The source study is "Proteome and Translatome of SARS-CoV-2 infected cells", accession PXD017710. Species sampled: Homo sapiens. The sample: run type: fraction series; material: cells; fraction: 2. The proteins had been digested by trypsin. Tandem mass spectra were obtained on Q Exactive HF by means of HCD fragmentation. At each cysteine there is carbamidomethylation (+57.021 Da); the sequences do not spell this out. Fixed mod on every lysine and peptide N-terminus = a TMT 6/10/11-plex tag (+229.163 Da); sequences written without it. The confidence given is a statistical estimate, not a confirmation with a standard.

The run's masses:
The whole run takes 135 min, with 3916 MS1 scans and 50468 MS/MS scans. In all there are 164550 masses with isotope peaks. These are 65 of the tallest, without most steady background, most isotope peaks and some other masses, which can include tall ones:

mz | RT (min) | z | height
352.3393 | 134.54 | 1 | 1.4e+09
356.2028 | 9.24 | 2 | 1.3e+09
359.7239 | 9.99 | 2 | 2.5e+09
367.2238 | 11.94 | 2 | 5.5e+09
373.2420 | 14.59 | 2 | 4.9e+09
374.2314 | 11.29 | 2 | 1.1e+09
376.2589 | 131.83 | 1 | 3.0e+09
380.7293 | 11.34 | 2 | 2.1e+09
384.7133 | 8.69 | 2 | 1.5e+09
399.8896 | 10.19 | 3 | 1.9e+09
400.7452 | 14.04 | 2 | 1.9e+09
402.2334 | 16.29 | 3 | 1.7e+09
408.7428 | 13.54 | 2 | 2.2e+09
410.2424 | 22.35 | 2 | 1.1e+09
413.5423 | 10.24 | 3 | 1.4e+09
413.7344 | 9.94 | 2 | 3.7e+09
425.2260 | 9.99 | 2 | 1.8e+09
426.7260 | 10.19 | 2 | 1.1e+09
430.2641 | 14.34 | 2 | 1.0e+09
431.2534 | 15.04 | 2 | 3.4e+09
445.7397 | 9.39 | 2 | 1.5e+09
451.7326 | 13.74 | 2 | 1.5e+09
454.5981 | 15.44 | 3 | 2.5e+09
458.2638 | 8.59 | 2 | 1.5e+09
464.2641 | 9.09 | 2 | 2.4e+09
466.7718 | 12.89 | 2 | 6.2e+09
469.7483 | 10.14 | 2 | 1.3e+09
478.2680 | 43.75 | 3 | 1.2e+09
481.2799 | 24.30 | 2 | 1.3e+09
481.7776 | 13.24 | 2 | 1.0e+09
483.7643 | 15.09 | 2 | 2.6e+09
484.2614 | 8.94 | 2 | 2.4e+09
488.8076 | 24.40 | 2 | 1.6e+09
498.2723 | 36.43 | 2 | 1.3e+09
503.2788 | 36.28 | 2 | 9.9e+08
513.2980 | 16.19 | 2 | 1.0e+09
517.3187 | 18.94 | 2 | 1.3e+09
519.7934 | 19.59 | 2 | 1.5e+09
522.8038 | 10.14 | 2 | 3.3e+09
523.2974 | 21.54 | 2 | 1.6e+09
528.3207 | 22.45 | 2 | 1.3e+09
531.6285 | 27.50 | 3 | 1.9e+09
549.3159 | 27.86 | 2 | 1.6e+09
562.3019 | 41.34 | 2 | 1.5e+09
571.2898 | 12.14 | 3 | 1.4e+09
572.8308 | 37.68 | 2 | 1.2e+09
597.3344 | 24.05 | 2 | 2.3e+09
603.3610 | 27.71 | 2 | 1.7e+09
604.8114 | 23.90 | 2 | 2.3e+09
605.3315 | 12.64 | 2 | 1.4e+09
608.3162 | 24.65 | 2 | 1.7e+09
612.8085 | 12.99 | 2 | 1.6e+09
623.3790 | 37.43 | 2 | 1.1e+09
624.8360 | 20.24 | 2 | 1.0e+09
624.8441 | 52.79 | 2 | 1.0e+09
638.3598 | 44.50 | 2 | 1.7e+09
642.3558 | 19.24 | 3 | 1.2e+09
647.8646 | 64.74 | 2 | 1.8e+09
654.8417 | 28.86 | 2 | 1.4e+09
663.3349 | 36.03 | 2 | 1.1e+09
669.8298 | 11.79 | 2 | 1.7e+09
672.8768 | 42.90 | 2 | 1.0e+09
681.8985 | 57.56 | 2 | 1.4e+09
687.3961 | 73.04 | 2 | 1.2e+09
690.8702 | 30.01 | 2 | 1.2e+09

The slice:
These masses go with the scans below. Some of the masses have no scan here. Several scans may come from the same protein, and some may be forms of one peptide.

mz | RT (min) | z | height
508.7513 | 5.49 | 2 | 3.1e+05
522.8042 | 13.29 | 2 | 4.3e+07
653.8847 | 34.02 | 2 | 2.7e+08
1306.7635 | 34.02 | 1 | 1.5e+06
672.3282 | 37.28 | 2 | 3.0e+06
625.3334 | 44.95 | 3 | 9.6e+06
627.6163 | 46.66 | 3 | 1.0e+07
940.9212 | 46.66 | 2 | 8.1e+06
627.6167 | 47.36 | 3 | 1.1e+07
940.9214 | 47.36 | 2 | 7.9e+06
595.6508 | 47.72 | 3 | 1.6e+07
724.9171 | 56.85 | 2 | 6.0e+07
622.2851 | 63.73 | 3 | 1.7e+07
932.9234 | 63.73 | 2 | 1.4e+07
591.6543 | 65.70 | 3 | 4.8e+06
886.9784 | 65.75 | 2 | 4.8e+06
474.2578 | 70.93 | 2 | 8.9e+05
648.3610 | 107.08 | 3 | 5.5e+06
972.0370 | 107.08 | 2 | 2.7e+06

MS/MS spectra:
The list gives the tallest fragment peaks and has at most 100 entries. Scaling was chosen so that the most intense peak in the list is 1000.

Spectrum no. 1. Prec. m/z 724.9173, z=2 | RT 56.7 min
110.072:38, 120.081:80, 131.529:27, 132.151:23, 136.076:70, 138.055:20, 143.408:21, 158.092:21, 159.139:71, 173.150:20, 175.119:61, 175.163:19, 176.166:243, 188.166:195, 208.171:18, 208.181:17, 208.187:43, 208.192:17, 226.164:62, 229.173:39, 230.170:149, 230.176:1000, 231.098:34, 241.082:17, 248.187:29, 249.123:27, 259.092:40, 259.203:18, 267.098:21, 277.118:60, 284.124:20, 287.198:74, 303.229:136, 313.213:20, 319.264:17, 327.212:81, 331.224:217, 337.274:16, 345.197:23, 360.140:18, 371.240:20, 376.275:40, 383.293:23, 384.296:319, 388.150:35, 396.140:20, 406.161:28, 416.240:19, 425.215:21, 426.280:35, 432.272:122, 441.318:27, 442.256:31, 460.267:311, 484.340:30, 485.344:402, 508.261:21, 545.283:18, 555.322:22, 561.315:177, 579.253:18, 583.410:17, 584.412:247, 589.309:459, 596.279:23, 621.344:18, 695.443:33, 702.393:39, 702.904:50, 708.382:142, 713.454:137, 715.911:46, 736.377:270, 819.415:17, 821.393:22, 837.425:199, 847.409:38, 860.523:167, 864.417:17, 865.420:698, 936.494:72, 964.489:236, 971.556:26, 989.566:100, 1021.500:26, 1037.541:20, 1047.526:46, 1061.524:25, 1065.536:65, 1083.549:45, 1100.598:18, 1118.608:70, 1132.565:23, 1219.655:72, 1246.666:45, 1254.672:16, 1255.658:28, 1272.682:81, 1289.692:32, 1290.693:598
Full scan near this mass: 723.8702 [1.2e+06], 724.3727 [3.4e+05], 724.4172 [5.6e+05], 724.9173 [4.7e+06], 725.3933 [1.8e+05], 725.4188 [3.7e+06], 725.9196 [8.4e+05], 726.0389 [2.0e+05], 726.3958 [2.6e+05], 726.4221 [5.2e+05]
Putative peptide: TEELELEK, 45% or TEELEIEK, 45%
I/L variants: identical fragment masses.
Marked peaks (first sequence): 376.275 -> y1, 860.523 -> y5, 989.566 -> y6, 1118.608 -> y7, 331.224 -> b1, 460.267 -> b2, 589.309 -> b3, 702.393 -> b4, 971.556 -> y6-H2O, 1100.598 -> y7-H2O, 442.256 -> b2-H2O, 432.272 -> a2, 561.315 -> a3, 715.911 -> precursor-H2O++, 230.170 -> whole tag

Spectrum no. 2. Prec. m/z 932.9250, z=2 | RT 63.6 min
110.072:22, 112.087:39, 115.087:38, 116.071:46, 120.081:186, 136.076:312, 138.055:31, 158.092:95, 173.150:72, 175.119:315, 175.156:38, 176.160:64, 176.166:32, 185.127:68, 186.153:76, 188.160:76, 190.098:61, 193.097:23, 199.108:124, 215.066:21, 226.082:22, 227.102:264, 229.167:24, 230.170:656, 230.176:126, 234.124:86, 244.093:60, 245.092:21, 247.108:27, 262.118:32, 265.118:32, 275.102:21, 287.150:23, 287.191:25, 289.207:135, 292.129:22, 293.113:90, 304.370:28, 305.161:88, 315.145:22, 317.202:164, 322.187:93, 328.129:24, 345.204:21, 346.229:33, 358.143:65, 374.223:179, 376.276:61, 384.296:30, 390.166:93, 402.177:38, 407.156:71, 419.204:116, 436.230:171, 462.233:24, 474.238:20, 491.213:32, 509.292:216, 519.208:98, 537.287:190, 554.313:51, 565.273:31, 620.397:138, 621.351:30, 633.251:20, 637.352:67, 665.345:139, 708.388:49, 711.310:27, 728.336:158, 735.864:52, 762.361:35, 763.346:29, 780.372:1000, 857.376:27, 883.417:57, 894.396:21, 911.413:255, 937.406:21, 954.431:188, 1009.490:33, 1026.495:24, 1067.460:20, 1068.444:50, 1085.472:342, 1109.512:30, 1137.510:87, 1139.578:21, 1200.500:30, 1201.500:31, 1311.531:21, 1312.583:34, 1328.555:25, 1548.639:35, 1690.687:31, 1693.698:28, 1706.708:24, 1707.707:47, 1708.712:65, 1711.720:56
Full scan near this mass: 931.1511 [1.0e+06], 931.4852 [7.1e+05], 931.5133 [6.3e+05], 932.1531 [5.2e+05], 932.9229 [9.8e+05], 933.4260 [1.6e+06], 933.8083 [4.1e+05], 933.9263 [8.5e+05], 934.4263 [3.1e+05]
Putative peptide: SGYQDMPEYENFR, 99%
Marked peaks: 175.119 -> y1, 322.187 -> y2, 436.230 -> y3, 565.273 -> y4, 728.336 -> y5, 857.376 -> y6, 954.431 -> y7, 1085.472 -> y8, 1200.500 -> y9, 1328.555 -> y10, 1548.639 -> y12, 317.202 -> b1, 374.223 -> b2, 537.287 -> b3, 665.345 -> b4, 780.372 -> b5, 911.413 -> b6, 1137.510 -> b8, 158.092 -> y1-NH3, 305.161 -> y2-NH3, 419.204 -> y3-NH3, 711.310 -> y5-NH3, 937.406 -> y7-NH3, 1067.460 -> y8-H2O, 1068.444 -> y8-NH3, 1311.531 -> y10-NH3, 762.361 -> b5-H2O, 763.346 -> b5-NH3, 289.207 -> a1, 346.229 -> a2, 509.292 -> a3, 637.352 -> a4, 883.417 -> a6, 1109.512 -> a8, 199.108 -> int PE-CO, 227.102 -> int PE, 234.124 -> int NF-CO, 244.093 -> int QD, 262.118 -> int NF, 265.118 -> int EY-CO, 275.102 -> int EY-H2O, 292.129 -> int YQ, 293.113 -> int EY, 358.143 -> int MPE, 390.166 -> int PEY, 407.156 -> int YQD, 519.208 -> int PEYE, 633.251 -> int PEYEN, 112.087 -> imm(R-NH3), 120.081 -> imm(F), 136.076 -> imm(Y), 230.170 -> whole tag, 1201.500 -> y9 M+1

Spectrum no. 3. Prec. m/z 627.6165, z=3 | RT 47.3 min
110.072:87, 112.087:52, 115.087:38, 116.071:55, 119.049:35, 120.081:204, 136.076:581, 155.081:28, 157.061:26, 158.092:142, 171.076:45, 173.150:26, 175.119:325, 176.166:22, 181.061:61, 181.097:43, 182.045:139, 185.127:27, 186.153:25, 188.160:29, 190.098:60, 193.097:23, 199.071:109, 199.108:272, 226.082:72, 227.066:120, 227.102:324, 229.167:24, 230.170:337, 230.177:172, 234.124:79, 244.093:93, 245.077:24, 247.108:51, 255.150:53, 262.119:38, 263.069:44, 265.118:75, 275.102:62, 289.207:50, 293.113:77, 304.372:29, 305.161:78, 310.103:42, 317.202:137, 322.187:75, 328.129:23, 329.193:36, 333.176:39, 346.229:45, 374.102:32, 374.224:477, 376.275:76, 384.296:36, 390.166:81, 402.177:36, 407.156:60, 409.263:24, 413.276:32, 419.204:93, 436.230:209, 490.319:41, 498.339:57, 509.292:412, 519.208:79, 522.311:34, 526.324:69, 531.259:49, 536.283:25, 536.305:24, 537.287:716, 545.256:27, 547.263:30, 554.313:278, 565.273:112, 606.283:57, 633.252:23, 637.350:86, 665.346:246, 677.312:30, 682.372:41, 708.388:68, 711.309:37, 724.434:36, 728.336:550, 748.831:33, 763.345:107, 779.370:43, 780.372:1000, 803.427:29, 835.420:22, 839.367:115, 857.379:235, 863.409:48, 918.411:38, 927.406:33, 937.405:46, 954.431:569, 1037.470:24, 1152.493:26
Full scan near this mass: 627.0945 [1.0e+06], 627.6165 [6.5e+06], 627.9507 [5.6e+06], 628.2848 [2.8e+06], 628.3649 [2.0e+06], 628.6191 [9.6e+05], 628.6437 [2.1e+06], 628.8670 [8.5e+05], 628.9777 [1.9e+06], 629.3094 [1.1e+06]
Compared with scan 2, this peptide measures about 15.99 Da heavier. Shared peaks include that scan's b5, y1, y2, y3, y4, y5, y6 and y7. Shifted by that mass: that scan's b6 to 927.406.
Putative peptide: SGYQDM(ox)PEYENFR, 99%
Marked peaks: 175.119 -> y1, 322.187 -> y2, 436.230 -> y3, 565.273 -> y4, 728.336 -> y5, 857.379 -> y6, 954.431 -> y7, 317.202 -> b1, 374.224 -> b2, 537.287 -> b3, 665.346 -> b4, 780.372 -> b5, 927.406 -> b6, 158.092 -> y1-NH3, 305.161 -> y2-NH3, 419.204 -> y3-NH3, 547.263 -> y4-H2O, 711.309 -> y5-NH3, 839.367 -> y6-H2O, 937.405 -> y7-NH3, 1037.470 -> y8-CH4SO, 1152.493 -> y9-CH4SO, 763.345 -> b5-NH3, 863.409 -> b6-CH4SO, 289.207 -> a1, 346.229 -> a2, 509.292 -> a3, 637.350 -> a4, 606.283 -> precursor-CH4SO+++, 199.108 -> int PE-CO, 227.102 -> int PE, 234.124 -> int NF-CO, 244.093 -> int QD, 262.119 -> int NF, 263.069 -> int DM(ox), 265.118 -> int EY-CO, 275.102 -> int EY-H2O, 293.113 -> int EY, 390.166 -> int PEY, 407.156 -> int YQD, 519.208 -> int PEYE, 633.252 -> int PEYEN, 112.087 -> imm(R-NH3), 120.081 -> imm(F), 136.076 -> imm(Y), 230.170 -> whole tag

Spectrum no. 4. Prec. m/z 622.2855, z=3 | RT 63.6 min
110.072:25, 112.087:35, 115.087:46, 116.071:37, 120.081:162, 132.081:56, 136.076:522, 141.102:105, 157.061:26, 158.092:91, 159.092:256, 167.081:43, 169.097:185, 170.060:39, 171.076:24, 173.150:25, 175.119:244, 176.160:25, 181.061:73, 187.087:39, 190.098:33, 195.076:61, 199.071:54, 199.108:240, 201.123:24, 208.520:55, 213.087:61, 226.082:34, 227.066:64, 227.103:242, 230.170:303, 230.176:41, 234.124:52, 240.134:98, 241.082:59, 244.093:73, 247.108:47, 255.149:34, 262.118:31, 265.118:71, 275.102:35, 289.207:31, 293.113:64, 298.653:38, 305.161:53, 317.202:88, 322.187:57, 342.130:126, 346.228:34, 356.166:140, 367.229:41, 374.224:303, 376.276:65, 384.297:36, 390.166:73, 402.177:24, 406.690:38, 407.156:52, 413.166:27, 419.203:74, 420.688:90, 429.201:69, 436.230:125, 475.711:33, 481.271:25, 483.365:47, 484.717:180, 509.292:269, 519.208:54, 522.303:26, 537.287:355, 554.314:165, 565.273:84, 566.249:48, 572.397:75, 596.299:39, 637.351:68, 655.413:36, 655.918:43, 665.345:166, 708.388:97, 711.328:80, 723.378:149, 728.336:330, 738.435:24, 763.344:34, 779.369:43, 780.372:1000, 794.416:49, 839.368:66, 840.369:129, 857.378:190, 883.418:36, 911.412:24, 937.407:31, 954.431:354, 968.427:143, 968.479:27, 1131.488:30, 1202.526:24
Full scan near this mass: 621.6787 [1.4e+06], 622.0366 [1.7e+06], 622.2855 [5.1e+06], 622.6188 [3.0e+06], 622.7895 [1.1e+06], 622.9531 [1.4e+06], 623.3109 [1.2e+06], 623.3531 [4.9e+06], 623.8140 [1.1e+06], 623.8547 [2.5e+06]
Same neutral mass as scan 2, in a different charge state and at about the same time. The peaks in common include scan 2's b6, y1, y2, y3, y4, y5, y6 and y7.
Putative peptide: SGYQDMPEYENFR, 99%
Marked peaks: 175.119 -> y1, 322.187 -> y2, 436.230 -> y3, 565.273 -> y4, 728.336 -> y5, 857.378 -> y6, 954.431 -> y7, 317.202 -> b1, 374.224 -> b2, 537.287 -> b3, 665.345 -> b4, 780.372 -> b5, 911.412 -> b6, 158.092 -> y1-NH3, 305.161 -> y2-NH3, 419.203 -> y3-NH3, 839.368 -> y6-H2O, 937.407 -> y7-NH3, 763.344 -> b5-NH3, 289.207 -> a1, 346.228 -> a2, 509.292 -> a3, 637.351 -> a4, 883.418 -> a6, 199.108 -> int PE-CO, 227.103 -> int PE, 234.124 -> int NF-CO, 244.093 -> int QD, 262.118 -> int NF, 265.118 -> int EY-CO, 275.102 -> int EY-H2O, 293.113 -> int EY, 390.166 -> int PEY, 407.156 -> int YQD, 519.208 -> int PEYE, 112.087 -> imm(R-NH3), 120.081 -> imm(F), 136.076 -> imm(Y), 230.170 -> whole tag

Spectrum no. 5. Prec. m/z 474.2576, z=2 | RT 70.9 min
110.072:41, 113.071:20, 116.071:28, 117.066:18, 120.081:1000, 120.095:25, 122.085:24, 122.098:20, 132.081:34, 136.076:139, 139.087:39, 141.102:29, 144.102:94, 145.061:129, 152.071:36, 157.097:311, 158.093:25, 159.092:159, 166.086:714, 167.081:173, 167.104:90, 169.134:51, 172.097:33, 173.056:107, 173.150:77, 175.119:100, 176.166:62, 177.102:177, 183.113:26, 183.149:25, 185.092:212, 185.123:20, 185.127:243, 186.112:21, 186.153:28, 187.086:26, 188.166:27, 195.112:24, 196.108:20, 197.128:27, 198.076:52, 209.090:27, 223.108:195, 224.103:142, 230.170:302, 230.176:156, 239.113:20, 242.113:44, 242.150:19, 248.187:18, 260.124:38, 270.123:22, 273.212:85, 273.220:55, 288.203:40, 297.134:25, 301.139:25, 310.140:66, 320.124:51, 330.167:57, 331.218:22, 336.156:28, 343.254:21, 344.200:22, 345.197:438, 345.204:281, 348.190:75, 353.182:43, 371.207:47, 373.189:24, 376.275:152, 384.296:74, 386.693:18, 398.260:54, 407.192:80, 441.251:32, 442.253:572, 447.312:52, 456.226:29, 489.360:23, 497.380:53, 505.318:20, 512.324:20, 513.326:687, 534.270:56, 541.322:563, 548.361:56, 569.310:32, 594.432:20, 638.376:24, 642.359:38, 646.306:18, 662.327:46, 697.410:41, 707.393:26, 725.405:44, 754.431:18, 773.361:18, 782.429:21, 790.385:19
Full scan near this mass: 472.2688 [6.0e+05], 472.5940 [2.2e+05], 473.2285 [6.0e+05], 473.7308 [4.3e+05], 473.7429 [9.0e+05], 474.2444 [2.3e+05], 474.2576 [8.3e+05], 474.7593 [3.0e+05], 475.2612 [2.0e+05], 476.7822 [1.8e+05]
Putative peptide: DPVPSGF, 98%
Marked peaks: 166.086 -> y1, 223.108 -> y2, 310.140 -> y3, 407.192 -> y4, 345.197 -> b1, 442.253 -> b2, 541.322 -> b3, 638.376 -> b4, 725.405 -> b5, 782.429 -> b6, 707.393 -> b5-H2O, 513.326 -> a3, 697.410 -> a5, 754.431 -> a6, 117.066 -> int SG-CO, 145.061 -> int SG, 157.097 -> int PS-CO, 167.081 -> int PS-H2O, 169.134 -> int PV-CO, 185.092 -> int PS, 197.128 -> int PV, 224.103 -> int PSG-H2O, 242.113 -> int PSG, 120.081 -> imm(F), 230.170 -> whole tag

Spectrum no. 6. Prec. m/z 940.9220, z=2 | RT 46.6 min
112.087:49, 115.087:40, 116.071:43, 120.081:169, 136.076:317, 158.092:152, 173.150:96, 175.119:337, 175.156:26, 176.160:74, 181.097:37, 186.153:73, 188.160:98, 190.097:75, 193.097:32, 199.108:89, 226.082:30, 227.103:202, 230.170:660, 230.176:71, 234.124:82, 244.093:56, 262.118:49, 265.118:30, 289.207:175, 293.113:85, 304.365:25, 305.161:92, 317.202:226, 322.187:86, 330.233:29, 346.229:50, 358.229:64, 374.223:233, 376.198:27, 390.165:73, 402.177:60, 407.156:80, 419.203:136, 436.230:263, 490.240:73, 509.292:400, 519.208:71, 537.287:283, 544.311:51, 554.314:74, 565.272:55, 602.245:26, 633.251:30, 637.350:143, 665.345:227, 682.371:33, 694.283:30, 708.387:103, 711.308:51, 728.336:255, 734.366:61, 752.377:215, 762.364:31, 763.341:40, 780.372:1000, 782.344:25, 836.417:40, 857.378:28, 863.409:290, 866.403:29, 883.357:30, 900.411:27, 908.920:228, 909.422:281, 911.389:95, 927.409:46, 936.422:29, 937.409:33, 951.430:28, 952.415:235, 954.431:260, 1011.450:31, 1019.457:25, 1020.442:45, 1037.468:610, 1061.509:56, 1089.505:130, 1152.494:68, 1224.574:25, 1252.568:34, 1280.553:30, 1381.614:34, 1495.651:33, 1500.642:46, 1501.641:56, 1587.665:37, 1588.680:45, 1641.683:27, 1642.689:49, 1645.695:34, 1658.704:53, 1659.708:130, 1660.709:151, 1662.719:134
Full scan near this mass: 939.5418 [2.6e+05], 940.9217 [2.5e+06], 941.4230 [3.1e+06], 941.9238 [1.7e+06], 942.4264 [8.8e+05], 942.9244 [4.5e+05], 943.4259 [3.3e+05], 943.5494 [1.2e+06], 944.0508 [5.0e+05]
The same neutral mass as scan 3, in a different charge state. Recurring here: scan 3's b6, y1, y2, y3, y4, y5, y6 and y7.
Putative peptide: SGYQDM(ox)PEYENFR, 99%
Marked peaks: 175.119 -> y1, 322.187 -> y2, 436.230 -> y3, 565.272 -> y4, 728.336 -> y5, 857.378 -> y6, 954.431 -> y7, 317.202 -> b1, 374.223 -> b2, 537.287 -> b3, 665.345 -> b4, 780.372 -> b5, 927.409 -> b6, 158.092 -> y1-NH3, 305.161 -> y2-NH3, 419.203 -> y3-NH3, 711.308 -> y5-NH3, 936.422 -> y7-H2O, 937.409 -> y7-NH3, 1037.468 -> y8-CH4SO, 1152.494 -> y9-CH4SO, 1280.553 -> y10-CH4SO, 1500.642 -> y12-CH4SO, 762.364 -> b5-H2O, 763.341 -> b5-NH3, 863.409 -> b6-CH4SO, 1089.505 -> b8-CH4SO, 1252.568 -> b9-CH4SO, 1381.614 -> b10-CH4SO, 1495.651 -> b11-CH4SO, 289.207 -> a1, 346.229 -> a2, 509.292 -> a3, 637.350 -> a4, 752.377 -> a5, 908.920 -> precursor-CH4SO++, 199.108 -> int PE-CO, 227.103 -> int PE, 234.124 -> int NF-CO, 244.093 -> int QD, 262.118 -> int NF, 265.118 -> int EY-CO, 293.113 -> int EY, 390.165 -> int PEY, 407.156 -> int YQD, 519.208 -> int PEYE, 633.251 -> int PEYEN, 112.087 -> imm(R-NH3), 120.081 -> imm(F), 136.076 -> imm(Y), 230.170 -> whole tag, 909.422 -> precursor-CH4SO++ M+1, 1501.641 -> y12-CH4SO M+1

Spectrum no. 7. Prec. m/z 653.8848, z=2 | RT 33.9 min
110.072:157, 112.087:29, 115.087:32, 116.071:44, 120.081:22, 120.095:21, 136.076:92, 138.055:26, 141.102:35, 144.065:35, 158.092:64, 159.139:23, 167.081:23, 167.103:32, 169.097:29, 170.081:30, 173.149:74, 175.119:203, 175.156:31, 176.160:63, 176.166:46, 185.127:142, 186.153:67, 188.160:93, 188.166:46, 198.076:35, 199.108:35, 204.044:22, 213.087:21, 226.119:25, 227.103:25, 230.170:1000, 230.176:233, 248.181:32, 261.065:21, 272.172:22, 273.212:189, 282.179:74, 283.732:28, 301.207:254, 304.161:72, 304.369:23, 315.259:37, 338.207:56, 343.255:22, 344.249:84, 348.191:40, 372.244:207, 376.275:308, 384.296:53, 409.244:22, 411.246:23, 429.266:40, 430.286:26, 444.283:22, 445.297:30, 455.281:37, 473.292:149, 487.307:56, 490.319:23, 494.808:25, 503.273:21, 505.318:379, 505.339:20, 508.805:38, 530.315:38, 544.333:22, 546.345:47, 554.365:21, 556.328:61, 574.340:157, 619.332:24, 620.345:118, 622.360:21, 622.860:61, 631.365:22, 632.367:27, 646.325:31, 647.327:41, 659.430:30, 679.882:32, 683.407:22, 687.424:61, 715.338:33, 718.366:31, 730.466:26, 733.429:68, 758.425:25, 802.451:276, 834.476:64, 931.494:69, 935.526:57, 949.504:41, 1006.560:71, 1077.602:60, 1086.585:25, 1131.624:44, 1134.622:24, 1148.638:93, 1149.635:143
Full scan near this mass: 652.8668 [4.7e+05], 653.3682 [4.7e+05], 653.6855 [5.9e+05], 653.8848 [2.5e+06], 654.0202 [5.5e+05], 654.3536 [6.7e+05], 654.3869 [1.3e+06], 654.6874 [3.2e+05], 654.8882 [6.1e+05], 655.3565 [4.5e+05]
Putative peptide: AATTLDEK, 99%
Marked peaks: 376.275 -> y1, 505.318 -> y2, 620.345 -> y3, 733.429 -> y4, 834.476 -> y5, 935.526 -> y6, 1006.560 -> y7, 301.207 -> b1, 372.244 -> b2, 473.292 -> b3, 574.340 -> b4, 687.424 -> b5, 802.451 -> b6, 931.494 -> b7, 487.307 -> y2-H2O, 455.281 -> b3-H2O, 556.328 -> b4-H2O, 273.212 -> a1, 344.249 -> a2, 445.297 -> a3, 546.345 -> a4, 659.430 -> a5, 230.170 -> whole tag

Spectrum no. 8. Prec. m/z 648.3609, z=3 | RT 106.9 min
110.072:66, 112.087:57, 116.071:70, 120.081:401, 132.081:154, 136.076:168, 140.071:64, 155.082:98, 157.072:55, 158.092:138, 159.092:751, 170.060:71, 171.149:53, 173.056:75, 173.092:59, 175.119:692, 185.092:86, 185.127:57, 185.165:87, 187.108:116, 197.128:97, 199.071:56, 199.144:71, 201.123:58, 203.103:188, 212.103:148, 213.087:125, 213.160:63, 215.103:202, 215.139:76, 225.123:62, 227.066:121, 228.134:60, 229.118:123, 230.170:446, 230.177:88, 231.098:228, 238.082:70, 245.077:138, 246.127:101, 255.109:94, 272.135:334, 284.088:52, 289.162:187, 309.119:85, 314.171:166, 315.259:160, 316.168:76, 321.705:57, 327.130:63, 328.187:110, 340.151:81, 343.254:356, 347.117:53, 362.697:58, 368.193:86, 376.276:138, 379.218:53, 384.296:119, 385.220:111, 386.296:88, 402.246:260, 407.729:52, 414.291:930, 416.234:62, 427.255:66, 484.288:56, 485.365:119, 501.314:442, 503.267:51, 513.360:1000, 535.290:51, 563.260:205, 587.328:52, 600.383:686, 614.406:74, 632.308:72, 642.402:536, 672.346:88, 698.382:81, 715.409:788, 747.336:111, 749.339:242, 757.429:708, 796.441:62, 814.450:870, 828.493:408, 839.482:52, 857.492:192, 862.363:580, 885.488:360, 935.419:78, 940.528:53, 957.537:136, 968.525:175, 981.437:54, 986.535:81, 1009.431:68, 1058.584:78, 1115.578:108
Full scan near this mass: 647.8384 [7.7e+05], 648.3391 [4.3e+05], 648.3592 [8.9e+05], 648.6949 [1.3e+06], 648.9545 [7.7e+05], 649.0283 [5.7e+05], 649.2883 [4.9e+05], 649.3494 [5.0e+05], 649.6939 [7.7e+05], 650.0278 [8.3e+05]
Putative peptide: LAVEDGATEIDVVINR, 99%
Marked peaks: 175.119 -> y1, 289.162 -> y2, 402.246 -> y3, 501.314 -> y4, 600.383 -> y5, 715.409 -> y6, 828.493 -> y7, 957.537 -> y8, 1058.584 -> y9, 343.254 -> b1, 414.291 -> b2, 513.360 -> b3, 642.402 -> b4, 757.429 -> b5, 814.450 -> b6, 885.488 -> b7, 986.535 -> b8, 1115.578 -> b9, 158.092 -> y1-NH3, 272.135 -> y2-NH3, 385.220 -> y3-NH3, 484.288 -> y4-NH3, 698.382 -> y6-NH3, 796.441 -> b6-H2O, 968.525 -> b8-H2O, 315.259 -> a1, 386.296 -> a2, 485.365 -> a3, 614.406 -> a4, 857.492 -> a7, 155.082 -> int AT-H2O, 171.149 -> int VV-CO, 173.056 -> int DG, 173.092 -> int AT, 185.165 -> int VI-CO, 187.108 -> int DV-CO, 199.144 -> int VV, 201.123 -> int VE-CO, 203.103 -> int TE-CO, 213.087 -> int TE-H2O, 213.160 -> int VI, 215.103 -> int DV, 227.066 -> int ED-H2O, 228.134 -> int IN, 229.118 -> int VE, 231.098 -> int TE, 245.077 -> int ED, 314.171 -> int DVV, 328.187 -> int IDV, 427.255 -> int IDVV, 112.087 -> imm(R-NH3), 230.170 -> whole tag

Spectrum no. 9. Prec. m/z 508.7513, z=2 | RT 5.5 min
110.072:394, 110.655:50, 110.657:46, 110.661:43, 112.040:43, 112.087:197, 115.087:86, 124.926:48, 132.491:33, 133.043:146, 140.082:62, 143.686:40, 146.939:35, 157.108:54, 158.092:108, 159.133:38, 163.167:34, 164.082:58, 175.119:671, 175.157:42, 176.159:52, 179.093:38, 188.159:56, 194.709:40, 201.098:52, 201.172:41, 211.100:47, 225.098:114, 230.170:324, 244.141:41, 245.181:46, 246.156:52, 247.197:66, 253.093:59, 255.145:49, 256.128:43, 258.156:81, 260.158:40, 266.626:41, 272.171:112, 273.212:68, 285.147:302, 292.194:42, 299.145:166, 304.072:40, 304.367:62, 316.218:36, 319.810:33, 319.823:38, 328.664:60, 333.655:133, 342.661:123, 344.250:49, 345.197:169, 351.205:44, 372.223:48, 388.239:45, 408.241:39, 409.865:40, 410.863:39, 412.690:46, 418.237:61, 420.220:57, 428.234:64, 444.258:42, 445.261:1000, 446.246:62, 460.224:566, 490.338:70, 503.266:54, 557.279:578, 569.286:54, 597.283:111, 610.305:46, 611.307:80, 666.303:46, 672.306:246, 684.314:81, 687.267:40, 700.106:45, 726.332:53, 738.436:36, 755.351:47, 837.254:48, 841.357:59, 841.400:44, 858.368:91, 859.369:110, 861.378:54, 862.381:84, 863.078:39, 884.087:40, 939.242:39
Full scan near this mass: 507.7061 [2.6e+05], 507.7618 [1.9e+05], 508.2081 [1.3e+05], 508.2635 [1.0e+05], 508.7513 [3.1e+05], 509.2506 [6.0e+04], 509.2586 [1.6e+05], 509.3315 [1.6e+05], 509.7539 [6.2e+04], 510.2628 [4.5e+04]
Putative peptide: DDHSASR, 99%
Marked peaks: 175.119 -> y1, 420.220 -> y4, 557.279 -> y5, 672.306 -> y6, 345.197 -> b1, 460.224 -> b2, 597.283 -> b3, 684.314 -> b4, 342.661 -> b4++, 755.351 -> b5, 157.108 -> y1-H2O, 158.092 -> y1-NH3, 244.141 -> y2-H2O, 666.303 -> b4-H2O, 333.655 -> b4-H2O++, 412.690 -> b6-H2O++, 569.286 -> a3, 110.072 -> imm(H), 112.087 -> imm(R-NH3), 230.170 -> whole tag

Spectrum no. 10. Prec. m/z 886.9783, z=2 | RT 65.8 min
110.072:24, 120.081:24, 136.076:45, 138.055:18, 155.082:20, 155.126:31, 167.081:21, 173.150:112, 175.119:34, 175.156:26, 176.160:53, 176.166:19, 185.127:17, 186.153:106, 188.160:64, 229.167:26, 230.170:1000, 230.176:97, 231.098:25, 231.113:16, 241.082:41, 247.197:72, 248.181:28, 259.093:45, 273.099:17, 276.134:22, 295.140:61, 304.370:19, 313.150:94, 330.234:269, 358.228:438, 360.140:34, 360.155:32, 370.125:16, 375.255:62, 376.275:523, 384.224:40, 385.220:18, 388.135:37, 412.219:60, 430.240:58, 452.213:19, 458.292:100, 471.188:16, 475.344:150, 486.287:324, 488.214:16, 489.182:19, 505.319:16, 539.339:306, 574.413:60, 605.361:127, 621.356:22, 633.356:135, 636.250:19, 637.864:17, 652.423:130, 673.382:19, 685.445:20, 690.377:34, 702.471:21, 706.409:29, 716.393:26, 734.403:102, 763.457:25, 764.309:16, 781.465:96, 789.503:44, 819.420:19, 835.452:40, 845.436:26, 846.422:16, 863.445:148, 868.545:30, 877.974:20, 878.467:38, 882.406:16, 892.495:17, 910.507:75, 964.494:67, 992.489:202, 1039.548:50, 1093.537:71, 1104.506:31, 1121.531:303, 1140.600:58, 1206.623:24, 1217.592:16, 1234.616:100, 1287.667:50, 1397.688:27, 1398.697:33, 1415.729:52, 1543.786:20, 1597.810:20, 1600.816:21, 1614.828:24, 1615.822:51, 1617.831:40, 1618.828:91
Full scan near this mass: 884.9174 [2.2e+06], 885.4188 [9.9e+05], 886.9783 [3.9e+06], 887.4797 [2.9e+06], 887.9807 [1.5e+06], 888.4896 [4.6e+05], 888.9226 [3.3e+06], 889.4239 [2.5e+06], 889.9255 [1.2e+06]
Putative peptide: QQFTEEEIYK, 99%
Marked peaks: 376.275 -> y1, 539.339 -> y2, 652.423 -> y3, 781.465 -> y4, 910.507 -> y5, 1039.548 -> y6, 1140.600 -> y7, 1287.667 -> y8, 1415.729 -> y9, 358.228 -> b1, 486.287 -> b2, 633.356 -> b3, 734.403 -> b4, 863.445 -> b5, 992.489 -> b6, 1121.531 -> b7, 1234.616 -> b8, 1397.688 -> b9, 763.457 -> y4-H2O, 892.495 -> y5-H2O, 1398.697 -> y9-NH3, 716.393 -> b4-H2O, 845.436 -> b5-H2O, 846.422 -> b5-NH3, 1104.506 -> b7-NH3, 1217.592 -> b8-NH3, 330.234 -> a1, 458.292 -> a2, 605.361 -> a3, 706.409 -> a4, 835.452 -> a5, 964.494 -> a6, 1093.537 -> a7, 1206.623 -> a8, 877.974 -> precursor-H2O++, 878.467 -> precursor-NH3++, 231.098 -> int TE, 241.082 -> int EE-H2O, 259.093 -> int EE, 276.134 -> int QF, 360.140 -> int TEE, 370.125 -> int EEE-H2O, 388.135 -> int EEE, 489.182 -> int TEEE, 120.081 -> imm(F), 136.076 -> imm(Y), 230.170 -> whole tag

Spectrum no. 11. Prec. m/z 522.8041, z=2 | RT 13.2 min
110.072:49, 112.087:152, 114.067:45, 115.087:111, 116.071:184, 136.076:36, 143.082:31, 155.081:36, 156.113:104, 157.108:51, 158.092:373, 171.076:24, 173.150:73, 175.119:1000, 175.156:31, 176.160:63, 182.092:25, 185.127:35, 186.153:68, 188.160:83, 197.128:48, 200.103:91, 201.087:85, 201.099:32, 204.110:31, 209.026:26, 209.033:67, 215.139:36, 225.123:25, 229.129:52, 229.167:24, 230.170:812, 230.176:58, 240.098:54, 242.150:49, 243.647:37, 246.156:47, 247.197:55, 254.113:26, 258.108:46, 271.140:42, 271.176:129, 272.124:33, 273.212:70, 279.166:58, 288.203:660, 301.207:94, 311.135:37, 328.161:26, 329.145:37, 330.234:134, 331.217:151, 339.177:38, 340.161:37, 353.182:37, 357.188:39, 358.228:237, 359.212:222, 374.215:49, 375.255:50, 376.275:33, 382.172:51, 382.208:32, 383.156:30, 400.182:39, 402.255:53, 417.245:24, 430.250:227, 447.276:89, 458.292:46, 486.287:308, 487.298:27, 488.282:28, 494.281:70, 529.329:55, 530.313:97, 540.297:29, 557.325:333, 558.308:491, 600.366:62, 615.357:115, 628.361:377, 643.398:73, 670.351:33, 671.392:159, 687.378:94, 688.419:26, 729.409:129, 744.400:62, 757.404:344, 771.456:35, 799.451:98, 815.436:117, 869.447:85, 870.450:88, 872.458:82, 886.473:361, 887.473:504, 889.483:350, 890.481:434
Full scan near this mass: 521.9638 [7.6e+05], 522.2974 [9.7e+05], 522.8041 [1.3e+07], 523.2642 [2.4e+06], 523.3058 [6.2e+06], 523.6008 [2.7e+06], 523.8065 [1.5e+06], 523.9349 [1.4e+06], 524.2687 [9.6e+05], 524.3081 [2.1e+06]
Putative peptide: AEQIQAR, 90%
Marked peaks: 175.119 -> y1, 246.156 -> y2, 374.215 -> y3, 487.298 -> y4, 615.357 -> y5, 744.400 -> y6, 301.207 -> b1, 430.250 -> b2, 558.308 -> b3, 671.392 -> b4, 799.451 -> b5, 157.108 -> y1-H2O, 158.092 -> y1-NH3, 229.129 -> y2-NH3, 357.188 -> y3-NH3, 540.297 -> b3-H2O, 273.212 -> a1, 402.255 -> a2, 530.313 -> a3, 643.398 -> a4, 771.456 -> a5, 112.087 -> imm(R-NH3), 230.170 -> whole tag

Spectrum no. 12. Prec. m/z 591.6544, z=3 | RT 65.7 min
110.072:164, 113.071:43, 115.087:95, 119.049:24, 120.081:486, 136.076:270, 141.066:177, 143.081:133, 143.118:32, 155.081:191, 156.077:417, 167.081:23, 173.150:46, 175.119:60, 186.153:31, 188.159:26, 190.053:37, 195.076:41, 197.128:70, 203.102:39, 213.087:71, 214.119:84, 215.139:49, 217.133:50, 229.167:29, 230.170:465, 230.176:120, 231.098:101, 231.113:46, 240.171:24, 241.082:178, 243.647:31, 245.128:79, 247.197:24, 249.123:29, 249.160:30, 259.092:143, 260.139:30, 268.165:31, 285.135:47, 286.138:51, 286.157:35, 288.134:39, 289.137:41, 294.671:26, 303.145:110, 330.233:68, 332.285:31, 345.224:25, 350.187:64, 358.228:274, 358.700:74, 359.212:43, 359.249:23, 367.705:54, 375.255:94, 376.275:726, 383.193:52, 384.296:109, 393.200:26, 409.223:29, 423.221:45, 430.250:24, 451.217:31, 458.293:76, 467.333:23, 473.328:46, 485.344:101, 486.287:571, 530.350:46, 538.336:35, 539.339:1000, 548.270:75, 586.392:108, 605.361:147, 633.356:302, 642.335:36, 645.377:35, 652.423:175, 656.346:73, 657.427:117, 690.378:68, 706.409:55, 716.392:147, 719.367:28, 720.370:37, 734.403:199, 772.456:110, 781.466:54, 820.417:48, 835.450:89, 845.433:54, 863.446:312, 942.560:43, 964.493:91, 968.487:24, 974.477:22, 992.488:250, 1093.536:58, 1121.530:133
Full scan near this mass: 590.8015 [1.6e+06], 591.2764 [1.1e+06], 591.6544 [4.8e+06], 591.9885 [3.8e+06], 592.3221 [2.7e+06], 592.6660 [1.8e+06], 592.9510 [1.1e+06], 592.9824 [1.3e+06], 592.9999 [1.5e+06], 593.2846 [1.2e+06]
The same neutral mass as scan 10, in a different charge state and at about the same time. Shared peaks include that scan's b4, b5, b6, b7, y1, y2, y3 and y4.
Putative peptide: QQFTEEEIYK, 99%
Marked peaks: 376.275 -> y1, 539.339 -> y2, 652.423 -> y3, 781.466 -> y4, 358.228 -> b1, 486.287 -> b2, 633.356 -> b3, 734.403 -> b4, 863.446 -> b5, 992.488 -> b6, 1121.530 -> b7, 359.249 -> y1-NH3, 716.392 -> b4-H2O, 845.433 -> b5-H2O, 974.477 -> b6-H2O, 330.233 -> a1, 458.293 -> a2, 605.361 -> a3, 706.409 -> a4, 835.450 -> a5, 964.493 -> a6, 1093.536 -> a7, 203.102 -> int TE-CO, 213.087 -> int TE-H2O, 231.098 -> int TE, 231.113 -> int FT-H2O, 241.082 -> int EE-H2O, 249.123 -> int FT, 259.092 -> int EE, 120.081 -> imm(F), 136.076 -> imm(Y), 230.170 -> whole tag

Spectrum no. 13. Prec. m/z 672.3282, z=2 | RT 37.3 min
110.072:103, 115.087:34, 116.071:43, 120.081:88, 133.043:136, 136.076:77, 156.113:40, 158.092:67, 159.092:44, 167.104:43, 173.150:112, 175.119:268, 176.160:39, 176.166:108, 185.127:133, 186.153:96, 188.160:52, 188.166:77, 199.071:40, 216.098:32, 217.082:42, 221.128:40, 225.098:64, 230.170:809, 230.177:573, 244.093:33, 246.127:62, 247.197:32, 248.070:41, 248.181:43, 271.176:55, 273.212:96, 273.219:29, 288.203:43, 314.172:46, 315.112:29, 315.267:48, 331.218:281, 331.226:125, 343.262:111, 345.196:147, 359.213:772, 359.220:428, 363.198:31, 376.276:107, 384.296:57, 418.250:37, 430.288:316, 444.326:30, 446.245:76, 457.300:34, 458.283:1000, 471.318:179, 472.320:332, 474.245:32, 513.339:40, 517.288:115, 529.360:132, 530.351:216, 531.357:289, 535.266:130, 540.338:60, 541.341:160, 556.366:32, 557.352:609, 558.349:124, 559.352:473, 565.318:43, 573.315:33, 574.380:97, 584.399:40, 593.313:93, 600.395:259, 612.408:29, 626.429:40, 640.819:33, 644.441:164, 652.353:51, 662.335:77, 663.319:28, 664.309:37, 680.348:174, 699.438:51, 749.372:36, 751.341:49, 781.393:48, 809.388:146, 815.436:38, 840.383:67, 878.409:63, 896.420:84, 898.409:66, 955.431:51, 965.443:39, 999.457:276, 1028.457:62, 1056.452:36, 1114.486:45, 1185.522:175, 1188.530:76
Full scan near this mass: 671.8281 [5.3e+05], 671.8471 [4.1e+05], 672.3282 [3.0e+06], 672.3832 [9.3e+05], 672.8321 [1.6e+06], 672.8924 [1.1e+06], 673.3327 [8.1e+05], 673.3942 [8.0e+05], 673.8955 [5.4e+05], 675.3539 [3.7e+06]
Putative peptide: DTFSESCIR, 99%
Marked peaks: 175.119 -> y1, 288.203 -> y2, 535.266 -> y4, 664.309 -> y5, 751.341 -> y6, 898.409 -> y7, 999.457 -> y8, 345.196 -> b1, 446.245 -> b2, 593.313 -> b3, 680.348 -> b4, 809.388 -> b5, 896.420 -> b6, 1056.452 -> b7, 158.092 -> y1-NH3, 271.176 -> y2-NH3, 662.335 -> b4-H2O, 878.409 -> b6-H2O, 418.250 -> a2, 565.318 -> a3, 652.353 -> a4, 781.393 -> a5, 1028.457 -> a7, 663.319 -> precursor-H2O++, 120.081 -> imm(F), 133.043 -> imm(C(cam)), 230.170 -> whole tag

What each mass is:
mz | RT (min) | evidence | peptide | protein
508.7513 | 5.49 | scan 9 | DDHSASR | PPHLN1 (or a close relative)
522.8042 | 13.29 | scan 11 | AEQIQAR | DERA
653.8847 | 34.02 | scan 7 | AATTLDEK | DDX27
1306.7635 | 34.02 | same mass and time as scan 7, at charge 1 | AATTLDEK | DDX27
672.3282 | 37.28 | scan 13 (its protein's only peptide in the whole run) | DTFSESCIR | MYO15B (rests on one peptide)
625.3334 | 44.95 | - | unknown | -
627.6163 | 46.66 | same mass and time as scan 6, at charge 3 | SGYQDM(ox)PEYENFR | SEC23A
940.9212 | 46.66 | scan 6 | SGYQDM(ox)PEYENFR | SEC23A
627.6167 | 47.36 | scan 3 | SGYQDM(ox)PEYENFR | SEC23A
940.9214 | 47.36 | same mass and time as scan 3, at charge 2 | SGYQDM(ox)PEYENFR | SEC23A
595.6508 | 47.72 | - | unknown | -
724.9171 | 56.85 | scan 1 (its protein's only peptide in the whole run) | TEELELEK (I or L uncertain) | GUCY2D (or a close relative) (rests on one peptide)
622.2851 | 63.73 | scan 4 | SGYQDMPEYENFR | SEC23A
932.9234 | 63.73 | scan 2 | SGYQDMPEYENFR | SEC23A
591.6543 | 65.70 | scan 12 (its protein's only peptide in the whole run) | QQFTEEEIYK | PAF1 (rests on one peptide)
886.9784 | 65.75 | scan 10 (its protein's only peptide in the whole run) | QQFTEEEIYK | PAF1 (rests on one peptide)
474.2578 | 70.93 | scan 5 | DPVPSGF | RBM17
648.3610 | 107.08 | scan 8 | LAVEDGATEIDVVINR | DERA
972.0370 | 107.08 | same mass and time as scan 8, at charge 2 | LAVEDGATEIDVVINR | DERA

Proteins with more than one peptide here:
- Scans 8 and 11: 2 peptides of Deoxyribose-phosphate aldolase (DERA, Q9Y315). These scans cover residues 29-35 and 145-160 of its 318 residues.